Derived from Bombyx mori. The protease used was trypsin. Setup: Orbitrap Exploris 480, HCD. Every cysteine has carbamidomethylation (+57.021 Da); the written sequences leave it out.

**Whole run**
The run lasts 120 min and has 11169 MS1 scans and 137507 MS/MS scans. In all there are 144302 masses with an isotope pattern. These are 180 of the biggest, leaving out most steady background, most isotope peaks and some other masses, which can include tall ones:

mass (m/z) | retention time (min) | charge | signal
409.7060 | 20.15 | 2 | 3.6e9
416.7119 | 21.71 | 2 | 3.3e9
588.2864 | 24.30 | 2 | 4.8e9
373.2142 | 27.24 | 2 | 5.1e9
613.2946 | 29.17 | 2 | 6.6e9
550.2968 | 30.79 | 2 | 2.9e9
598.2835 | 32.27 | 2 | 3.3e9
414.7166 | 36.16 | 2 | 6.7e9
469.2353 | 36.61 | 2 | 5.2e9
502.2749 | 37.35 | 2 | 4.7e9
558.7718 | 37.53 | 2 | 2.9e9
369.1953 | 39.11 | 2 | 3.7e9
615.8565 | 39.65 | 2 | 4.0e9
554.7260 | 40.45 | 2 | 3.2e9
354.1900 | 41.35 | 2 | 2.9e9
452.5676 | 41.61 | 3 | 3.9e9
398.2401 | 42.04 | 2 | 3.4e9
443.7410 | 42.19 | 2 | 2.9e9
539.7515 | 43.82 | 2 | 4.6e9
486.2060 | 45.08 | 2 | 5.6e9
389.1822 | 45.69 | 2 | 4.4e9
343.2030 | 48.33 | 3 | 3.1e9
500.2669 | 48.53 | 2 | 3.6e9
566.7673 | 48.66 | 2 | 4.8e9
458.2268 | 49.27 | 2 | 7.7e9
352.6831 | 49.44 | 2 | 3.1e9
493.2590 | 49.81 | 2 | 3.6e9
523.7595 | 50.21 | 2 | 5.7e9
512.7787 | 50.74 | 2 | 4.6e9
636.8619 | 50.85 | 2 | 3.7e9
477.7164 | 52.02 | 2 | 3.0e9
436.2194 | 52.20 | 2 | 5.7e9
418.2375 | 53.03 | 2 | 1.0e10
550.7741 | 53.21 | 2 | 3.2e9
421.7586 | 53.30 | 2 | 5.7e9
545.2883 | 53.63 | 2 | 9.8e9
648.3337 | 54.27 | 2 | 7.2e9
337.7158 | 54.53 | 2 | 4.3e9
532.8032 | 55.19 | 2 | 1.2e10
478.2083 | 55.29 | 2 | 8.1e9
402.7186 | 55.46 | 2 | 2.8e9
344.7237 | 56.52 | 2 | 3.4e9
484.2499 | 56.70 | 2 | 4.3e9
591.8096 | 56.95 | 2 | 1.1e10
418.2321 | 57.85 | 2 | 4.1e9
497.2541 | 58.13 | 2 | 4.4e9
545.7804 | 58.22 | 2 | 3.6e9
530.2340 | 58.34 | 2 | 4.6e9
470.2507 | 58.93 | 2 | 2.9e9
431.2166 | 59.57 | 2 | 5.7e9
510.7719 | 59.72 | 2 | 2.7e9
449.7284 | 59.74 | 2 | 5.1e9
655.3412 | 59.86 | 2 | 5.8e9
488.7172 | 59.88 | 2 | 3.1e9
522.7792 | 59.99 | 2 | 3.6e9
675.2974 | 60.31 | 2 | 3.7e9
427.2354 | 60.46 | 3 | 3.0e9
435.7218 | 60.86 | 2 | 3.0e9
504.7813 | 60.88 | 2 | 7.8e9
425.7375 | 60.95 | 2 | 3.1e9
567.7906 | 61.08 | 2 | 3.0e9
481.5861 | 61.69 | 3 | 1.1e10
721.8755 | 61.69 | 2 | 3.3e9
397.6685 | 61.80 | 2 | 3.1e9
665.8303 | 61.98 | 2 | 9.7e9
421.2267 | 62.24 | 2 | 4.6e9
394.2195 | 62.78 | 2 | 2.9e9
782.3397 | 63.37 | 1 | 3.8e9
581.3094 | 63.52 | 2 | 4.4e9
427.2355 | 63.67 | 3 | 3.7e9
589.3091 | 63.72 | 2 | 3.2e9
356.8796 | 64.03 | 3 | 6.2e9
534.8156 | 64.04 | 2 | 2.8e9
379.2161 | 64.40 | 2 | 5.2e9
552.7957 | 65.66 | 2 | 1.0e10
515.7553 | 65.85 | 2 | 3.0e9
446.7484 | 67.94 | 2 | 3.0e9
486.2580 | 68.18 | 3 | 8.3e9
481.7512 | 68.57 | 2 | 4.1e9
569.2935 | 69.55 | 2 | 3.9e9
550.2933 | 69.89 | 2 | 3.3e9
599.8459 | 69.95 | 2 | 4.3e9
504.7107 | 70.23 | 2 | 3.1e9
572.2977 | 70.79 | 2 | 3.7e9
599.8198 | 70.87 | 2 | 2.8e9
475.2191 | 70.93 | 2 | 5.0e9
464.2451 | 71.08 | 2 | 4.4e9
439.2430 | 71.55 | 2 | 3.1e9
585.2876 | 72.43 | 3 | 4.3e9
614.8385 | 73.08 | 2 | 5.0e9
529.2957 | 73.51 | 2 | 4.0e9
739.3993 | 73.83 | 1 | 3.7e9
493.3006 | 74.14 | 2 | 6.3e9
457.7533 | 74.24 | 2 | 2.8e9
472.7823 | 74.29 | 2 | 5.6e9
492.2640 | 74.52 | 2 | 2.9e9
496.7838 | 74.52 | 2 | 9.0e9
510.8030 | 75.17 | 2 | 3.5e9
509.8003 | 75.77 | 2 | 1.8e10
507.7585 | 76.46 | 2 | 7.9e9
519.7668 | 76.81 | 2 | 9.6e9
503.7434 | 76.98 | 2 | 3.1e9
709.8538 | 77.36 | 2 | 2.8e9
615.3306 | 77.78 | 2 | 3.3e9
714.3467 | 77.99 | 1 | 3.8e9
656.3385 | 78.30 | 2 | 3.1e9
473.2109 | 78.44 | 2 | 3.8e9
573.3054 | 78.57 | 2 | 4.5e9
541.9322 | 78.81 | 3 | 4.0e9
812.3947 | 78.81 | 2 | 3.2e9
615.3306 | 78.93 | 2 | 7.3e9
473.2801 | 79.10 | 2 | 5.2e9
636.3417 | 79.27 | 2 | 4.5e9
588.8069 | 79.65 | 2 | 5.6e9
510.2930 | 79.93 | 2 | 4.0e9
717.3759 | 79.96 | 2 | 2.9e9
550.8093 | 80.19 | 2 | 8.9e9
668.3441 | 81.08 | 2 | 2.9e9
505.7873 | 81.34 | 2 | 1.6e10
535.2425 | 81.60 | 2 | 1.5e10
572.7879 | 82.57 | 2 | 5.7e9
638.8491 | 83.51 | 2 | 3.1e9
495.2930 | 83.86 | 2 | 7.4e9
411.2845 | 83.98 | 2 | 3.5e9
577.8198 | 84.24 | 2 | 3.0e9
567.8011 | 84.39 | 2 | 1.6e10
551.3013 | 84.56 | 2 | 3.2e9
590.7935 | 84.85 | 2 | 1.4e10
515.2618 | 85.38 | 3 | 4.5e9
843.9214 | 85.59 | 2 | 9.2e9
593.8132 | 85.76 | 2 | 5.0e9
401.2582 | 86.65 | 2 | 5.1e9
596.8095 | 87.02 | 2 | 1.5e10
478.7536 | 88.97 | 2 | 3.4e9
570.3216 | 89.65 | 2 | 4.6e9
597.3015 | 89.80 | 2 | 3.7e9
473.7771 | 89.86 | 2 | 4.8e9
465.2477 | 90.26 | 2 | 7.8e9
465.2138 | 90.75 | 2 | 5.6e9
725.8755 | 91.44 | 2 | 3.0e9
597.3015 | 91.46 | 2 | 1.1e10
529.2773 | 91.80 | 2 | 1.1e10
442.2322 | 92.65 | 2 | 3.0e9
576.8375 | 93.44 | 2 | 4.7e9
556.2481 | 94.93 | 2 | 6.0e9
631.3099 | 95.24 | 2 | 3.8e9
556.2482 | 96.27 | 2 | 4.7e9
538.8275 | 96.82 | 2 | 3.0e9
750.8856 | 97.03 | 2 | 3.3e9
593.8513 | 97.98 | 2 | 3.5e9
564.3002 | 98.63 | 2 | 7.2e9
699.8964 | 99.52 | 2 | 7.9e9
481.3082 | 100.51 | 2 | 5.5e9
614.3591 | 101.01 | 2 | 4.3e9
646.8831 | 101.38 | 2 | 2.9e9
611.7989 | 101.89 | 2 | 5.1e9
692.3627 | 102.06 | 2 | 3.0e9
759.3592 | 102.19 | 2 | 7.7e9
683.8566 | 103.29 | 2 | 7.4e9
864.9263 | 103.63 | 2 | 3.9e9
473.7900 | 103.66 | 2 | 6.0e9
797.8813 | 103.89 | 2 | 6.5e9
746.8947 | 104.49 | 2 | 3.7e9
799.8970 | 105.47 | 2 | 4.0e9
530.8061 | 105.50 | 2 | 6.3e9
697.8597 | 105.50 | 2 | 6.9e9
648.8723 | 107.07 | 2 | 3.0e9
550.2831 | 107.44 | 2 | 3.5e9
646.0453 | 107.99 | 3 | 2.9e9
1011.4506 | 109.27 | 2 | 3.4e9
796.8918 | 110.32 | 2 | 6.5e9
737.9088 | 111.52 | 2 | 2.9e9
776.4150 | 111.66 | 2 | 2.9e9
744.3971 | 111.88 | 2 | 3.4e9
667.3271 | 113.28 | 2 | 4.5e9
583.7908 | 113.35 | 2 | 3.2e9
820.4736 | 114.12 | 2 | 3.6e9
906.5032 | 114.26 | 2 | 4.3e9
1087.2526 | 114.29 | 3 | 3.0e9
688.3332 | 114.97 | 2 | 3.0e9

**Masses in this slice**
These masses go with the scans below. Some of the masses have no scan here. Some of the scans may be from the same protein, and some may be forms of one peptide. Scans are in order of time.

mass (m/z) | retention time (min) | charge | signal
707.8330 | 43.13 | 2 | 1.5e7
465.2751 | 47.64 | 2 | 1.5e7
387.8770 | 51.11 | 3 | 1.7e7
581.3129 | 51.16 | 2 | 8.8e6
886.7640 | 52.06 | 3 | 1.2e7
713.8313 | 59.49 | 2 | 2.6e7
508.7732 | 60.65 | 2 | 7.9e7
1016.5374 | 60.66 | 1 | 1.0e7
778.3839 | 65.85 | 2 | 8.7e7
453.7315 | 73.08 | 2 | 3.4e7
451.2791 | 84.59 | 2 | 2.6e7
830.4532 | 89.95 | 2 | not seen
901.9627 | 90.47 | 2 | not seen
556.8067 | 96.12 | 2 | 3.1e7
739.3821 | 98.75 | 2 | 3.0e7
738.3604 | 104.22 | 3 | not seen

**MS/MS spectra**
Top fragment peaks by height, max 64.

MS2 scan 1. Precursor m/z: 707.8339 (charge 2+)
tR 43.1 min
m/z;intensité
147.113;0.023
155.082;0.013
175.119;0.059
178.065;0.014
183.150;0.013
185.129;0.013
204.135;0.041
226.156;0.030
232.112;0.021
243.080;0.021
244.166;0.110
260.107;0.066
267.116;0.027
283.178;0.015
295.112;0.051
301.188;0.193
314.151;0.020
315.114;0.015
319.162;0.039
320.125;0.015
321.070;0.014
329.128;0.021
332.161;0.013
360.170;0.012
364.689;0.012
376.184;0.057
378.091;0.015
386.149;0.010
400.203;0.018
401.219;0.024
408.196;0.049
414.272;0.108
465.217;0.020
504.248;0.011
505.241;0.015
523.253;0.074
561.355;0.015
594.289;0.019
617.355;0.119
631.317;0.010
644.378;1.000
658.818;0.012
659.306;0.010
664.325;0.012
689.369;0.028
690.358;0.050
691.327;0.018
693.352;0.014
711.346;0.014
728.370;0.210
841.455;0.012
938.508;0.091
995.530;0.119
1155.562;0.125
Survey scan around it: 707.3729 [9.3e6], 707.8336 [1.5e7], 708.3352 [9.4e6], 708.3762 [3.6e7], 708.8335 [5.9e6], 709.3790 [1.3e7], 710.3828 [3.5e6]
Possible identities:
1) VCCGPLPAQQER, probability 0.99
Identified fragments: 175.12 y1; 631.32 y5; 728.37 y6; 364.69 y6++; 841.46 y7; 938.51 y8; 995.53 y9; 1155.56 y10; 260.11 b2; 711.35 y6-NH3; 232.11 a2; 315.11 int(CGP); 378.09 int(CCG)

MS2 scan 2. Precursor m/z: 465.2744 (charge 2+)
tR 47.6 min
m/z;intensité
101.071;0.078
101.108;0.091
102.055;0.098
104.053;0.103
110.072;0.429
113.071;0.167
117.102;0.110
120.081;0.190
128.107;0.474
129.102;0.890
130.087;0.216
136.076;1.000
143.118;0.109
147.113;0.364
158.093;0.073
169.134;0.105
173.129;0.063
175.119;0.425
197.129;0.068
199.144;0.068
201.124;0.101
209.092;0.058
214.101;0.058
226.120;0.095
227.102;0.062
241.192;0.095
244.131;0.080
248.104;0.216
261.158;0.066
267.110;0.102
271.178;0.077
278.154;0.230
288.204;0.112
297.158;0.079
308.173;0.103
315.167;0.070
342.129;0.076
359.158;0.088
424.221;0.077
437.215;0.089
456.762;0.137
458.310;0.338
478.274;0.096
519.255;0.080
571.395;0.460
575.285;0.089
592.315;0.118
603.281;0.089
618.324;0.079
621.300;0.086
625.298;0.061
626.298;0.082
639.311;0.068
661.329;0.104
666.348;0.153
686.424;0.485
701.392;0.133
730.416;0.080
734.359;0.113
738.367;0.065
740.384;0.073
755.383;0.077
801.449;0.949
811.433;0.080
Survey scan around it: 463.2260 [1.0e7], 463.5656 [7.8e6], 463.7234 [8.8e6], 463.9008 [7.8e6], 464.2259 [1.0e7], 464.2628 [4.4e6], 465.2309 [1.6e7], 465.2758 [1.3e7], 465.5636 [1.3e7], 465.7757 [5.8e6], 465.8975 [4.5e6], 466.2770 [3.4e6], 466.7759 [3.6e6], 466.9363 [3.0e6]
Possible identities:
1) KDDIGLIR, probability 0.99
Identified fragments: 175.12 y1; 288.20 y2; 458.31 y4; 571.40 y5; 686.42 y6; 801.45 y7; 244.13 b2; 359.16 b3; 158.09 y1-NH3; 271.18 y2-NH3; 226.12 b2-H2O; 227.10 b2-NH3; 342.13 b3-NH3; 101.11 a1; 456.76 precursor-NH3++

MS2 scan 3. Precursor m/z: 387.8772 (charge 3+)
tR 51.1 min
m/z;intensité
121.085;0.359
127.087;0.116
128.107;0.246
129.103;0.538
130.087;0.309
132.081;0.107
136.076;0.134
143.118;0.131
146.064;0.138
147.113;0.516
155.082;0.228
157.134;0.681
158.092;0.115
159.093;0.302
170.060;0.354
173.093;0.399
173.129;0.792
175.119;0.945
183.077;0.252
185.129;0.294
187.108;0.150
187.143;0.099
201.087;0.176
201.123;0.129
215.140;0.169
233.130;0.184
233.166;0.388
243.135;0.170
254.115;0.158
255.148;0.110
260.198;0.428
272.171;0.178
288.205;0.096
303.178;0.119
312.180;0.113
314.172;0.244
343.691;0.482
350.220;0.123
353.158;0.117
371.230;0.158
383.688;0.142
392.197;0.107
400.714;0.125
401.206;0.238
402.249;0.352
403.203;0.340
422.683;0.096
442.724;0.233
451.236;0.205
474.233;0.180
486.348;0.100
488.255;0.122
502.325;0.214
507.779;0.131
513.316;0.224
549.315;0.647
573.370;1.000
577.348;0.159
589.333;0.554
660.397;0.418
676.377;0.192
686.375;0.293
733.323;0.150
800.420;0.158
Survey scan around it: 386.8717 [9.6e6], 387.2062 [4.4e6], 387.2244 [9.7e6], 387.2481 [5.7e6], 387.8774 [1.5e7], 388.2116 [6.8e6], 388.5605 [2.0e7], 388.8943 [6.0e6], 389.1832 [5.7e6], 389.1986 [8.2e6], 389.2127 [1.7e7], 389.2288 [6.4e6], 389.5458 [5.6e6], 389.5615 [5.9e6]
Possible identities:
1) FLTNHFVQR, probability 0.99
Identified fragments: 175.12 y1; 303.18 y2; 402.25 y3; 549.32 y4; 686.38 y5; 343.69 y5++; 800.42 y6; 400.71 y6++; 451.24 y7++; 507.78 y8++; 158.09 y1-NH3; 392.20 y6-NH3++; 442.72 y7-NH3++; 233.17 a2; 353.16 int(TNH)

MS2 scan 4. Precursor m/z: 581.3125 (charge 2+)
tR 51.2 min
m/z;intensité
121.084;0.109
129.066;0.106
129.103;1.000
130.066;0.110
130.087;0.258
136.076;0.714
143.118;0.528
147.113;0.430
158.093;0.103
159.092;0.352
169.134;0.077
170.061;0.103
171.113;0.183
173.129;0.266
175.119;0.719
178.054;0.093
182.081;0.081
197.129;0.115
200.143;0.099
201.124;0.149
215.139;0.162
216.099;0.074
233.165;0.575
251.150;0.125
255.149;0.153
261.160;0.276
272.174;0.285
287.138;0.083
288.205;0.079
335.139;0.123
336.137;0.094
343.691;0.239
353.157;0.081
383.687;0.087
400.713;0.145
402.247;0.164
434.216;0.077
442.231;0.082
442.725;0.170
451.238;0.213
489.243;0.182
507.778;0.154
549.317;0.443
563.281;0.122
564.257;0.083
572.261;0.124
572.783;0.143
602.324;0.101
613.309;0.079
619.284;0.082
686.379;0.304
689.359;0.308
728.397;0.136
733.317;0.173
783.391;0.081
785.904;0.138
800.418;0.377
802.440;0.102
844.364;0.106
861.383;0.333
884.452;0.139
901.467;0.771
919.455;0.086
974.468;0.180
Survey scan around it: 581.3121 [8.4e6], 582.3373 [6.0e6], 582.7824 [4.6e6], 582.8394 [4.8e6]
The same neutral mass as scan 3, at another charge and at about the same time. Shared peaks include scan 3's y3, y4, y5, y5++, y6, y6++, y7++ and y8++.
Possible identities:
1) FLTNHFVQR, probability 0.99
Identified fragments: 175.12 y1; 402.25 y3; 549.32 y4; 686.38 y5; 343.69 y5++; 800.42 y6; 400.71 y6++; 901.47 y7; 451.24 y7++; 507.78 y8++; 261.16 b2; 613.31 b5; 158.09 y1-NH3; 783.39 y6-NH3; 442.23 y7-H2O++; 442.73 y7-NH3++; 233.17 a2; 353.16 int(TNH)

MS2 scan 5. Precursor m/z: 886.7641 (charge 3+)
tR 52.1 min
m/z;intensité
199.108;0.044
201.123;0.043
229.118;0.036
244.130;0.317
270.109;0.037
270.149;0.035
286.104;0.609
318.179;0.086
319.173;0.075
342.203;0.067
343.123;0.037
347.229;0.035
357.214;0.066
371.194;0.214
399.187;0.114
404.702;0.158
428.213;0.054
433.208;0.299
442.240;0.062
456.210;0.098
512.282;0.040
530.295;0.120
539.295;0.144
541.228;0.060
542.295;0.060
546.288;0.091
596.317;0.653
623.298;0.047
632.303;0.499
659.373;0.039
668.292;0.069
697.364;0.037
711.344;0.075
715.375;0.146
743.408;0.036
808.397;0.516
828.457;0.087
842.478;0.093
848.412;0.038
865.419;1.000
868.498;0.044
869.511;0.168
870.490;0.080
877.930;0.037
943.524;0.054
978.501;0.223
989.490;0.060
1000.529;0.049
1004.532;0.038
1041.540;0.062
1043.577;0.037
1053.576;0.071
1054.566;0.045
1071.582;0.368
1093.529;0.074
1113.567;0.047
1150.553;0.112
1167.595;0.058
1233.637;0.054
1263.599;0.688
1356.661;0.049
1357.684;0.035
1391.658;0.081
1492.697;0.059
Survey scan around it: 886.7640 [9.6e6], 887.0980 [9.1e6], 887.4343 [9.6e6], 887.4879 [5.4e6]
Possible identities: no reliable match

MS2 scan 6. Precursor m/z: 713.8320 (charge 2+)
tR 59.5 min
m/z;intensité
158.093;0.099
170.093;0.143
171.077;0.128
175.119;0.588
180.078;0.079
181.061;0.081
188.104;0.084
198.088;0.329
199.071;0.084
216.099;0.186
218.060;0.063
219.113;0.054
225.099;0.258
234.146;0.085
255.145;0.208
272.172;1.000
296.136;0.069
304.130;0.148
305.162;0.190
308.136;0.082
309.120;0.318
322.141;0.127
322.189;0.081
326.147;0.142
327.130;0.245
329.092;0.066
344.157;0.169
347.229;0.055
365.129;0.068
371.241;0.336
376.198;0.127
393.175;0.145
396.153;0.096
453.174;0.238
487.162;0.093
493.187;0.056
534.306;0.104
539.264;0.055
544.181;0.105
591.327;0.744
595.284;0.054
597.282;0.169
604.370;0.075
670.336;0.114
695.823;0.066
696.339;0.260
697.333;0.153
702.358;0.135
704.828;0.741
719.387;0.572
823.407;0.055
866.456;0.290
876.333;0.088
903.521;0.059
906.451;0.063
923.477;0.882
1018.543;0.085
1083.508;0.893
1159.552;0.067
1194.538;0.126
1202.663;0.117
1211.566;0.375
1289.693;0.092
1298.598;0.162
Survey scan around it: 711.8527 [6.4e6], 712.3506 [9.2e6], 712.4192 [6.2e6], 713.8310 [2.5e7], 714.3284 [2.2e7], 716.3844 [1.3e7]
Possible identities:
1) QSQCGFQGYVPR, probability 0.99
Identified fragments: 175.12 y1; 272.17 y2; 371.24 y3; 534.31 y4; 591.33 y5; 719.39 y6; 866.46 y7; 923.48 y8; 1083.51 y9; 1211.57 y10; 1298.60 y11; 216.10 b2; 344.16 b3; 158.09 y1-NH3; 255.15 y2-NH3; 702.36 y6-NH3; 906.45 y8-NH3; 1194.54 y10-NH3; 198.09 b2-H2O; 199.07 b2-NH3; 326.15 b3-H2O; 327.13 b3-NH3; 487.16 b4-NH3; 544.18 b5-NH3; 876.33 b8-NH3; 188.10 a2; 704.83 precursor-H2O++; 218.06 int(CG); 365.13 int(CGF); 493.19 int(QCGF)
Probably mixed in: HSAIDAIDKELSK, charge 2, m/z 713.88; its peaks: 225.10 b2; 234.15 y2; 296.14 b3; 347.23 y3; 595.28 b6; 604.37 y5; 903.52 y8; 1018.54 y9; 1202.66 y11; 1289.69 y12

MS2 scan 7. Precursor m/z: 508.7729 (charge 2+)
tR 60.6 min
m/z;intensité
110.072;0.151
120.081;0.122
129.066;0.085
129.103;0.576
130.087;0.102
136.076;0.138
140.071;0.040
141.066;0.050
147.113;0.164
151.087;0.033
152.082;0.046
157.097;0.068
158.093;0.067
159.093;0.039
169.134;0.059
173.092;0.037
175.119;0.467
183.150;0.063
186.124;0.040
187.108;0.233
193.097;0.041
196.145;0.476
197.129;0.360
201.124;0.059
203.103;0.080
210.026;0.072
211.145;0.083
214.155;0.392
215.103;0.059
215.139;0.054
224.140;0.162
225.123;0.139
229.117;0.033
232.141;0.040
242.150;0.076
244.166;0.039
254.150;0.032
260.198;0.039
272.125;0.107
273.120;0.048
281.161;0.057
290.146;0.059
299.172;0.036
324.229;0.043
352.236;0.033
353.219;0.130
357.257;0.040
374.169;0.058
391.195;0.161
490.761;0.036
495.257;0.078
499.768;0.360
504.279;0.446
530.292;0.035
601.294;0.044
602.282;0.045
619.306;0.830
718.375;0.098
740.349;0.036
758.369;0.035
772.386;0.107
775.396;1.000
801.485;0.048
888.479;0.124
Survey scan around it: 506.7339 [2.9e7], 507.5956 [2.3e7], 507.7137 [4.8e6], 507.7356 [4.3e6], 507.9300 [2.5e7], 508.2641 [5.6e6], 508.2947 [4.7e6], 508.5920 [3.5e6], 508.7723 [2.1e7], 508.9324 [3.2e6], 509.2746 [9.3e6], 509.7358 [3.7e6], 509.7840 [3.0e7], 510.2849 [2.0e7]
Possible identities:
1) QLGVDLTDR, probability 0.99
Identified fragments: 175.12 y1; 290.15 y2; 391.20 y3; 504.28 y4; 619.31 y5; 718.38 y6; 775.40 y7; 888.48 y8; 242.15 b2; 299.17 b3; 158.09 y1-NH3; 273.12 y2-NH3; 374.17 y3-NH3; 601.29 y5-H2O; 602.28 y5-NH3; 758.37 y7-NH3; 224.14 b2-H2O; 225.12 b2-NH3; 281.16 b3-H2O; 495.26 b5-H2O; 214.16 a2; 499.77 precursor-H2O++; 129.10 int(GV-CO); 157.10 int(GV); 187.11 int(VD-CO); 197.13 int(LT-H2O); 201.12 int(DL-CO); 215.10 int(VD); 215.14 int(LT); 229.12 int(DL); 272.13 int(GVD)

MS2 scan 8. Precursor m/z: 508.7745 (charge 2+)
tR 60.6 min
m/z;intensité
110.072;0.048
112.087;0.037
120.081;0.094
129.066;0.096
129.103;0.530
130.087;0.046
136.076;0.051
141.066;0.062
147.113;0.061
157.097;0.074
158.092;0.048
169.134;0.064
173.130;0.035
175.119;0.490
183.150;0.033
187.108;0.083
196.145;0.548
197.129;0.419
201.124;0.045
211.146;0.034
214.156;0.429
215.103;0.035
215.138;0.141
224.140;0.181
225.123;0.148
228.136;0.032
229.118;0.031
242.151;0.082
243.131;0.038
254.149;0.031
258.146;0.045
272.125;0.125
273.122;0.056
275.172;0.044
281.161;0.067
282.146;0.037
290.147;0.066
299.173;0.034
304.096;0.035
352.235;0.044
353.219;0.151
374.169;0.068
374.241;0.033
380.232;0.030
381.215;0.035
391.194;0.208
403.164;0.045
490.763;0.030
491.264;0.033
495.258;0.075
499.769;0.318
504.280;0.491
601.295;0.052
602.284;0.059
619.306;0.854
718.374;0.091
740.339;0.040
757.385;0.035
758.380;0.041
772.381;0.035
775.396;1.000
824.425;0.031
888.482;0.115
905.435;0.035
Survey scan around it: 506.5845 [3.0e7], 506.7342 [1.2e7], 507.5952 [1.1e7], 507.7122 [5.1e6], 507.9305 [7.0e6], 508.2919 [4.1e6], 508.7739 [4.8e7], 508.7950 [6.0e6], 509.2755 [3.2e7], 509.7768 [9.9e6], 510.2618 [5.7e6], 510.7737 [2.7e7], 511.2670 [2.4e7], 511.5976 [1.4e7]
Same precursor as scan 7 and at about the same time. Shared peaks include that scan's y1, y2, y3, y4, y5, y6, y7 and y8.
Possible identities:
1) QLGVDLTDR, probability 0.99
Identified fragments: 175.12 y1; 290.15 y2; 391.19 y3; 504.28 y4; 619.31 y5; 718.37 y6; 775.40 y7; 888.48 y8; 242.15 b2; 299.17 b3; 158.09 y1-NH3; 273.12 y2-NH3; 374.17 y3-NH3; 601.30 y5-H2O; 602.28 y5-NH3; 757.39 y7-H2O; 224.14 b2-H2O; 225.12 b2-NH3; 281.16 b3-H2O; 282.15 b3-NH3; 380.23 b4-H2O; 381.22 b4-NH3; 495.26 b5-H2O; 824.43 b8-H2O; 214.16 a2; 499.77 precursor-H2O++; 129.10 int(GV-CO); 157.10 int(GV); 187.11 int(VD-CO); 197.13 int(LT-H2O); 201.12 int(DL-CO); 215.10 int(VD); 215.14 int(LT); 229.12 int(DL); 272.13 int(GVD); 112.09 imm(R-NH3)

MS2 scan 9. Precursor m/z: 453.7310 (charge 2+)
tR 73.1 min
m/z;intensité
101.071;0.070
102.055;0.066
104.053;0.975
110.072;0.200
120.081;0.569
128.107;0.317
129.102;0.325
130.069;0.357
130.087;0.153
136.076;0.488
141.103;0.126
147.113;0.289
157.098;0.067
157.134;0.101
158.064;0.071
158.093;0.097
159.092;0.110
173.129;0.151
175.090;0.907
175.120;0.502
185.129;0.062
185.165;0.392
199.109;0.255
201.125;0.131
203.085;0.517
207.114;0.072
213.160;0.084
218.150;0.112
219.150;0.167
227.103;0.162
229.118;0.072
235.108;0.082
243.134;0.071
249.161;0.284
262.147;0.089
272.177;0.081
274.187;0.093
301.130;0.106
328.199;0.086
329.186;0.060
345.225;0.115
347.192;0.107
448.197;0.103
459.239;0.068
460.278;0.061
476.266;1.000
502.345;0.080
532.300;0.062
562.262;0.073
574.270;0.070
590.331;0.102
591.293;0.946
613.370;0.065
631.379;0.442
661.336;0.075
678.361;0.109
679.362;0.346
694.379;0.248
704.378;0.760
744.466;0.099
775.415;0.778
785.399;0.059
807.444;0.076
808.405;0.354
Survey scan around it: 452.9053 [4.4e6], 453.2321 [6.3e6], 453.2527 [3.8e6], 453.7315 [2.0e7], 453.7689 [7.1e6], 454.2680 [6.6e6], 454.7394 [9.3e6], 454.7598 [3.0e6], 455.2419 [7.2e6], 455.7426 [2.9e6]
Possible identities:
1) MAIDMGLR, probability 0.99
Identified fragments: 175.12 y1; 345.23 y3; 476.27 y4; 591.29 y5; 704.38 y6; 775.42 y7; 203.09 b2; 158.09 y1-NH3; 328.20 y3-NH3; 459.24 y4-NH3; 574.27 y5-NH3; 175.09 a2; 157.13 int(AI-CO); 185.13 int(AI); 201.13 int(ID-CO); 229.12 int(ID); 104.05 imm(M)

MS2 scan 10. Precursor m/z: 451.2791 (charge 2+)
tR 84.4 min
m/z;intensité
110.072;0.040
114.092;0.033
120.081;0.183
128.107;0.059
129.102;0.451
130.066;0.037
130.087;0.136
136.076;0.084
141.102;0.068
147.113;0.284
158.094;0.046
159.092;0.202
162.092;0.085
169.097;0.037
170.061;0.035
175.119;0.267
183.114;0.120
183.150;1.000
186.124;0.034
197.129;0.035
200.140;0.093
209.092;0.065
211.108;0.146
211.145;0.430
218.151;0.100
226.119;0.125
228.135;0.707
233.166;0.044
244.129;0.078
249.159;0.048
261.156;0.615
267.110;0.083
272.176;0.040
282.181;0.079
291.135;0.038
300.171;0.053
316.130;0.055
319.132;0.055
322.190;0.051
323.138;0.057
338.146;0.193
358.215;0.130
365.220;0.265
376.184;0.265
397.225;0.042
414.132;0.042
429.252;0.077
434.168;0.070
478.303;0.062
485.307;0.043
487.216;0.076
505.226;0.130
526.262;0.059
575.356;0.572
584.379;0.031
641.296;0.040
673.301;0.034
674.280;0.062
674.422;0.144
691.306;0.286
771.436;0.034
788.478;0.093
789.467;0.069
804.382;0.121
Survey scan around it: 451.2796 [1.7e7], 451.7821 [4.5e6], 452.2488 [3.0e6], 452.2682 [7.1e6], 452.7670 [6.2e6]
Possible identities:
1) LNVPIFAK, probability 0.99
Identified fragments: 147.11 y1; 218.15 y2; 365.22 y3; 478.30 y4; 575.36 y5; 674.42 y6; 228.14 b2; 129.10 y1-H2O; 130.09 y1-NH3; 771.44 y7-NH3; 211.11 b2-NH3; 200.14 a2; 358.22 int(PIF); 429.25 int(PIFA); 120.08 imm(F)

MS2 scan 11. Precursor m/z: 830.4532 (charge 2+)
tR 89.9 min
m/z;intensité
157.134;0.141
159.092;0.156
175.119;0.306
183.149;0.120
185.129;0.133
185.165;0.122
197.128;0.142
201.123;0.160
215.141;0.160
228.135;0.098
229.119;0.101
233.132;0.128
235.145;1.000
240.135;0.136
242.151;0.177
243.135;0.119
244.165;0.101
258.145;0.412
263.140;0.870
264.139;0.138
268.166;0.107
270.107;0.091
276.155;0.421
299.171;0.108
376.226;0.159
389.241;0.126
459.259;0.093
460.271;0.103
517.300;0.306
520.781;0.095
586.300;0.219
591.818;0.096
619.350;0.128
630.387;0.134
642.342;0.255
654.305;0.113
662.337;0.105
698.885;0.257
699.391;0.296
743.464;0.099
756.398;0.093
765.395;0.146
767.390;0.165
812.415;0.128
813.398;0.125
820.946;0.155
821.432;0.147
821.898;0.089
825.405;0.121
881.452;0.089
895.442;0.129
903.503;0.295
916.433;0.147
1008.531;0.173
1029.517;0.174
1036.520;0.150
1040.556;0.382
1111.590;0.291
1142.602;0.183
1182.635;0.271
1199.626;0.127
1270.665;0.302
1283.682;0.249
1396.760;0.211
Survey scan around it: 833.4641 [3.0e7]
Possible identities:
1) YVLTAAHCLIGAIEK at M+1, probability 0.99
Identified fragments: 276.16 y2; 389.24 y3; 460.27 y4; 517.30 y5; 630.39 y6; 743.46 y7; 903.50 y8; 1040.56 y9; 520.78 y9++; 1111.59 y10; 1182.64 y11; 591.82 y11++; 1283.68 y12; 642.34 y12++; 1396.76 y13; 698.89 y13++; 263.14 b2; 376.23 b3; 619.35 b6; 756.40 b7; 916.43 b8; 1029.52 b9; 1142.60 b10; 1199.63 b11; 1270.67 b12; 258.15 y2-H2O; 459.26 b4-H2O; 235.15 a2; 820.95 precursor-H2O++; 821.43 precursor-NH3++; 157.13 int(AI-CO); 185.13 int(AI); 197.13 int(LT-H2O); 215.14 int(LT); 242.15 int(IGA); 243.14 int(IE); 699.39 y13++ 13C

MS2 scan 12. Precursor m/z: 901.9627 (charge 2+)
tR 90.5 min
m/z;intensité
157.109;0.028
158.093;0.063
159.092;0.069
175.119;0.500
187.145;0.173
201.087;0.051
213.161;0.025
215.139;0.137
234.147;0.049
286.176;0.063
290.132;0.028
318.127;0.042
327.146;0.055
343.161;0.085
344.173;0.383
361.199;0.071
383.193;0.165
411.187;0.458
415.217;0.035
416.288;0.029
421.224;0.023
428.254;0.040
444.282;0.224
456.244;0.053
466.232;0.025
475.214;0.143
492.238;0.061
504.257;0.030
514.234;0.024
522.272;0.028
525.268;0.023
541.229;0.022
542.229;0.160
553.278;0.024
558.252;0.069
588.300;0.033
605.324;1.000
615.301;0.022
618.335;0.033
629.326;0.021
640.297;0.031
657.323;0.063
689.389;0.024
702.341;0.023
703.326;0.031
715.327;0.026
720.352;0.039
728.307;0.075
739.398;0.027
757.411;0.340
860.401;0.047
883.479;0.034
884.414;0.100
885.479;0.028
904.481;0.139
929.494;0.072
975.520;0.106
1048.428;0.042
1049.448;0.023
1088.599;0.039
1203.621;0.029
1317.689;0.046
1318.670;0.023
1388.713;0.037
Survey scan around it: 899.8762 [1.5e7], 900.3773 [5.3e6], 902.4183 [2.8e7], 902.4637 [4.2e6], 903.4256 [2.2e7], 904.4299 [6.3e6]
Possible identities:
1) TLAEANDLAFPSEPLSK, probability 0.99
Identified fragments: 234.15 y2; 444.28 y4; 757.41 y7; 904.48 y8; 975.52 y9; 1088.60 y10; 1203.62 y11; 1317.69 y12; 1388.71 y13; 215.14 b2; 286.18 b3; 415.22 b4; 715.33 b7; 739.40 y7-H2O; 187.15 a2; 343.16 int(NDL); 411.19 int(PSEP)

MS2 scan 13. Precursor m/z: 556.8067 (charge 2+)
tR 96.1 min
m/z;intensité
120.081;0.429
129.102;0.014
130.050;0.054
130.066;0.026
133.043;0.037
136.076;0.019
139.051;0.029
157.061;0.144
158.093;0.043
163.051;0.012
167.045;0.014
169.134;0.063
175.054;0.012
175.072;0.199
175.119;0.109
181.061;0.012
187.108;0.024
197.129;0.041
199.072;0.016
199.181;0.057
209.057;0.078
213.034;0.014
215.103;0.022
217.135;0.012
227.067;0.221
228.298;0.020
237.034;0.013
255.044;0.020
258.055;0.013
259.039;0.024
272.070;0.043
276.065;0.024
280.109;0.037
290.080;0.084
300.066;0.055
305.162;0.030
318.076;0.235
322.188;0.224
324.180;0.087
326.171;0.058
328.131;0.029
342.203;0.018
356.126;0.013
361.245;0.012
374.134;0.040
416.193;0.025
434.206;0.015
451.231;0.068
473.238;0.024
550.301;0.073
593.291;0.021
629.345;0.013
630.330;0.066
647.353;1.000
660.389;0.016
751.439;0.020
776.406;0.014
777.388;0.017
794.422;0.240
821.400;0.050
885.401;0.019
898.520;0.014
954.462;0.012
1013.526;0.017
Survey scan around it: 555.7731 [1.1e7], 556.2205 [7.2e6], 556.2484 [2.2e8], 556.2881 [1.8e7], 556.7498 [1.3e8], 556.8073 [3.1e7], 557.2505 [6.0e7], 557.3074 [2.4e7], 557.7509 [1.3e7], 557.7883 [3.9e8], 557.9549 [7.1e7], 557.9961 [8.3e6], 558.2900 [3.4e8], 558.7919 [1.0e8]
Possible identities:
1) VDFYNILTK, probability 0.65
Identified fragments: 361.25 y3; 751.44 y6; 898.52 y7; 1013.53 y8; 215.10 b2; 129.10 y1-H2O; 187.11 a2; 120.08 imm(F); 136.08 imm(Y)

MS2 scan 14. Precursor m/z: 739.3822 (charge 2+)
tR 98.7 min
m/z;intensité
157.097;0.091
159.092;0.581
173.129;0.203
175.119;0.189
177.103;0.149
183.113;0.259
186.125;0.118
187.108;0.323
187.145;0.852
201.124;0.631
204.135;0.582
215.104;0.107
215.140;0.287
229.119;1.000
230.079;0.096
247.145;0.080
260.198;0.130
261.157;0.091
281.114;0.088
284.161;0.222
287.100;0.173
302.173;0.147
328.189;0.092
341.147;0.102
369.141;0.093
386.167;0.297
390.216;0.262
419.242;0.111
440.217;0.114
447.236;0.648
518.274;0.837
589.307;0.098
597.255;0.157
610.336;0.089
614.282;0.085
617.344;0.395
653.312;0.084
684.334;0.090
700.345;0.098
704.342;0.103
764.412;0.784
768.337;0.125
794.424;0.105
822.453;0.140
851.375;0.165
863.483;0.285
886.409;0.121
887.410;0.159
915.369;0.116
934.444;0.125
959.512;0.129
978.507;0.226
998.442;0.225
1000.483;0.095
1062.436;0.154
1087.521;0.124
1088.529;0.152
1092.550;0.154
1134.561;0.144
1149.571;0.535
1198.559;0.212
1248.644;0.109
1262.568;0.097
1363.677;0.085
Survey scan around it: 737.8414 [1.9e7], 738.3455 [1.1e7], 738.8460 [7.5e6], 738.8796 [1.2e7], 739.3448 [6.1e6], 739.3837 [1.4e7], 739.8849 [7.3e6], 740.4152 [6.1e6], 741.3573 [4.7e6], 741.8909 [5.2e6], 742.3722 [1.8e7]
Possible identities:
1) LDVGNDVFVAGWGK at M+1, probability 0.99
Identified fragments: 204.14 y2; 390.22 y3; 447.24 y4; 518.27 y5; 617.34 y6; 764.41 y7; 863.48 y8; 978.51 y9; 1092.55 y10; 1149.57 y11; 1248.64 y12; 1363.68 y13; 229.12 b2; 328.19 b3; 614.28 b6; 186.13 y2-H2O; 187.11 y2-NH3; 597.26 b6-NH3; 201.12 a2; 157.10 int(VG); 215.10 int(DV); 230.08 int(ND); 247.15 int(VF); 287.10 int(GND); 386.17 int(DVGN); 159.09 imm(W)

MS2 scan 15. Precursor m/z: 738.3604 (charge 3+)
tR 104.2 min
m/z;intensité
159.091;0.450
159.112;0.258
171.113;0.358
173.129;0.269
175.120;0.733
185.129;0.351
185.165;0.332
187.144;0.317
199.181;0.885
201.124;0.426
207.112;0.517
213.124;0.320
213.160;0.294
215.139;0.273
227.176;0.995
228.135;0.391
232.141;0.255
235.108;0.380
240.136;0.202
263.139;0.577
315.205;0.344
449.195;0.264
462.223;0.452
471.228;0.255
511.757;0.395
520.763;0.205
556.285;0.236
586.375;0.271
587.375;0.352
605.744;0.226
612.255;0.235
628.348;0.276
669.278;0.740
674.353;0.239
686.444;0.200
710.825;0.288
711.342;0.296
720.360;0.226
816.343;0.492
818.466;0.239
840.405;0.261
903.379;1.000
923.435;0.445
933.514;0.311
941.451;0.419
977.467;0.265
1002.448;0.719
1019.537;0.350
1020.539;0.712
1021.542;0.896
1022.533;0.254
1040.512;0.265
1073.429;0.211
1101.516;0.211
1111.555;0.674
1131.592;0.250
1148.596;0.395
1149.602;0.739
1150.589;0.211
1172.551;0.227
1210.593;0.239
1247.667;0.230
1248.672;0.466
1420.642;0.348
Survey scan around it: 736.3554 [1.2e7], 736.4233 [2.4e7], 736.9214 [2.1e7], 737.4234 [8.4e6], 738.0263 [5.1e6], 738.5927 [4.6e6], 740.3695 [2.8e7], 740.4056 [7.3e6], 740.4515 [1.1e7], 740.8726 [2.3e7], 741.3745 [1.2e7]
Possible identities:
1) RPDGVWETVAVVSFGYGCGR at M+1, probability 0.99
Identified fragments: 175.12 y1; 232.14 y2; 449.20 y4; 612.26 y5; 669.28 y6; 816.34 y7; 903.38 y8; 1002.45 y9; 1101.52 y10; 1172.55 y11; 263.14 b5++; 840.41 b7; 941.45 b8; 471.23 b8++; 1040.51 b9; 520.76 b9++; 1111.56 b10; 556.29 b10++; 923.44 b8-H2O; 462.22 b8-H2O++; 511.76 b9-H2O++; 159.09 imm(W)

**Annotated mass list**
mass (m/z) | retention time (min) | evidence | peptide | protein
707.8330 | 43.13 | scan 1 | VCCGPLPAQQER | CLIP domain-containing serine protease (A0A8R2DLP9)
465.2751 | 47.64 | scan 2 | KDDIGLIR | CLIP domain-containing serine protease (A0A8R2DLP9)
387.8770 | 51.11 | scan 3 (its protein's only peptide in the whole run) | FLTNHFVQR | Small heat shock protein 27.4 (H9J8I1) (rests on one peptide)
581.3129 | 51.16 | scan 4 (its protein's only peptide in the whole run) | FLTNHFVQR | Small heat shock protein 27.4 (H9J8I1) (rests on one peptide)
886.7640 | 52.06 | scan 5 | unassigned | -
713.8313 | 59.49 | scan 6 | QSQCGFQGYVPR | CLIP domain-containing serine protease (A0A8R2DLP9)
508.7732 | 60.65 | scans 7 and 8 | QLGVDLTDR | CLIP domain-containing serine protease (A0A8R2DLP9)
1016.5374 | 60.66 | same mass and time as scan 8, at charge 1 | QLGVDLTDR | CLIP domain-containing serine protease (A0A8R2DLP9)
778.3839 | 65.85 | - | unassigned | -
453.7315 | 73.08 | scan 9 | MAIDMGLR | Retinoid-inducible serine carboxypeptidase (A0A8R1WH05)
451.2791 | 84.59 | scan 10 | LNVPIFAK | CLIP domain-containing serine protease (A0A8R2DLP9)
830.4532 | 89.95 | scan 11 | YVLTAAHCLIGAIEK at M+1 | CLIP domain-containing serine protease (A0A8R2DLP9)
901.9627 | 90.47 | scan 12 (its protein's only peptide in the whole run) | TLAEANDLAFPSEPLSK | Cyclin-like domain-containing protein (A0A8R2ANY0) (rests on one peptide)
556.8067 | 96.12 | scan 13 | VDFYNILTK (uncertain) | Retinoid-inducible serine carboxypeptidase (A0A8R1WH05), if the peptide is right
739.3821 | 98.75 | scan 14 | LDVGNDVFVAGWGK at M+1 | CLIP domain-containing serine protease (A0A8R2DLP9)
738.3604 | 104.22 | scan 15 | RPDGVWETVAVVSFGYGCGR at M+1 | CLIP domain-containing serine protease (A0A8R2DLP9)

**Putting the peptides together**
- Scans 1, 2, 6, 7, 8, 10, 11, 14 and 15: 8 peptides of CLIP domain-containing serine protease (A0A8R2DLP9). These scans cover residues 60-83, 166-180, 232-239, 262-275, 288-295, 304-312 and 337-356 of its 382 residues.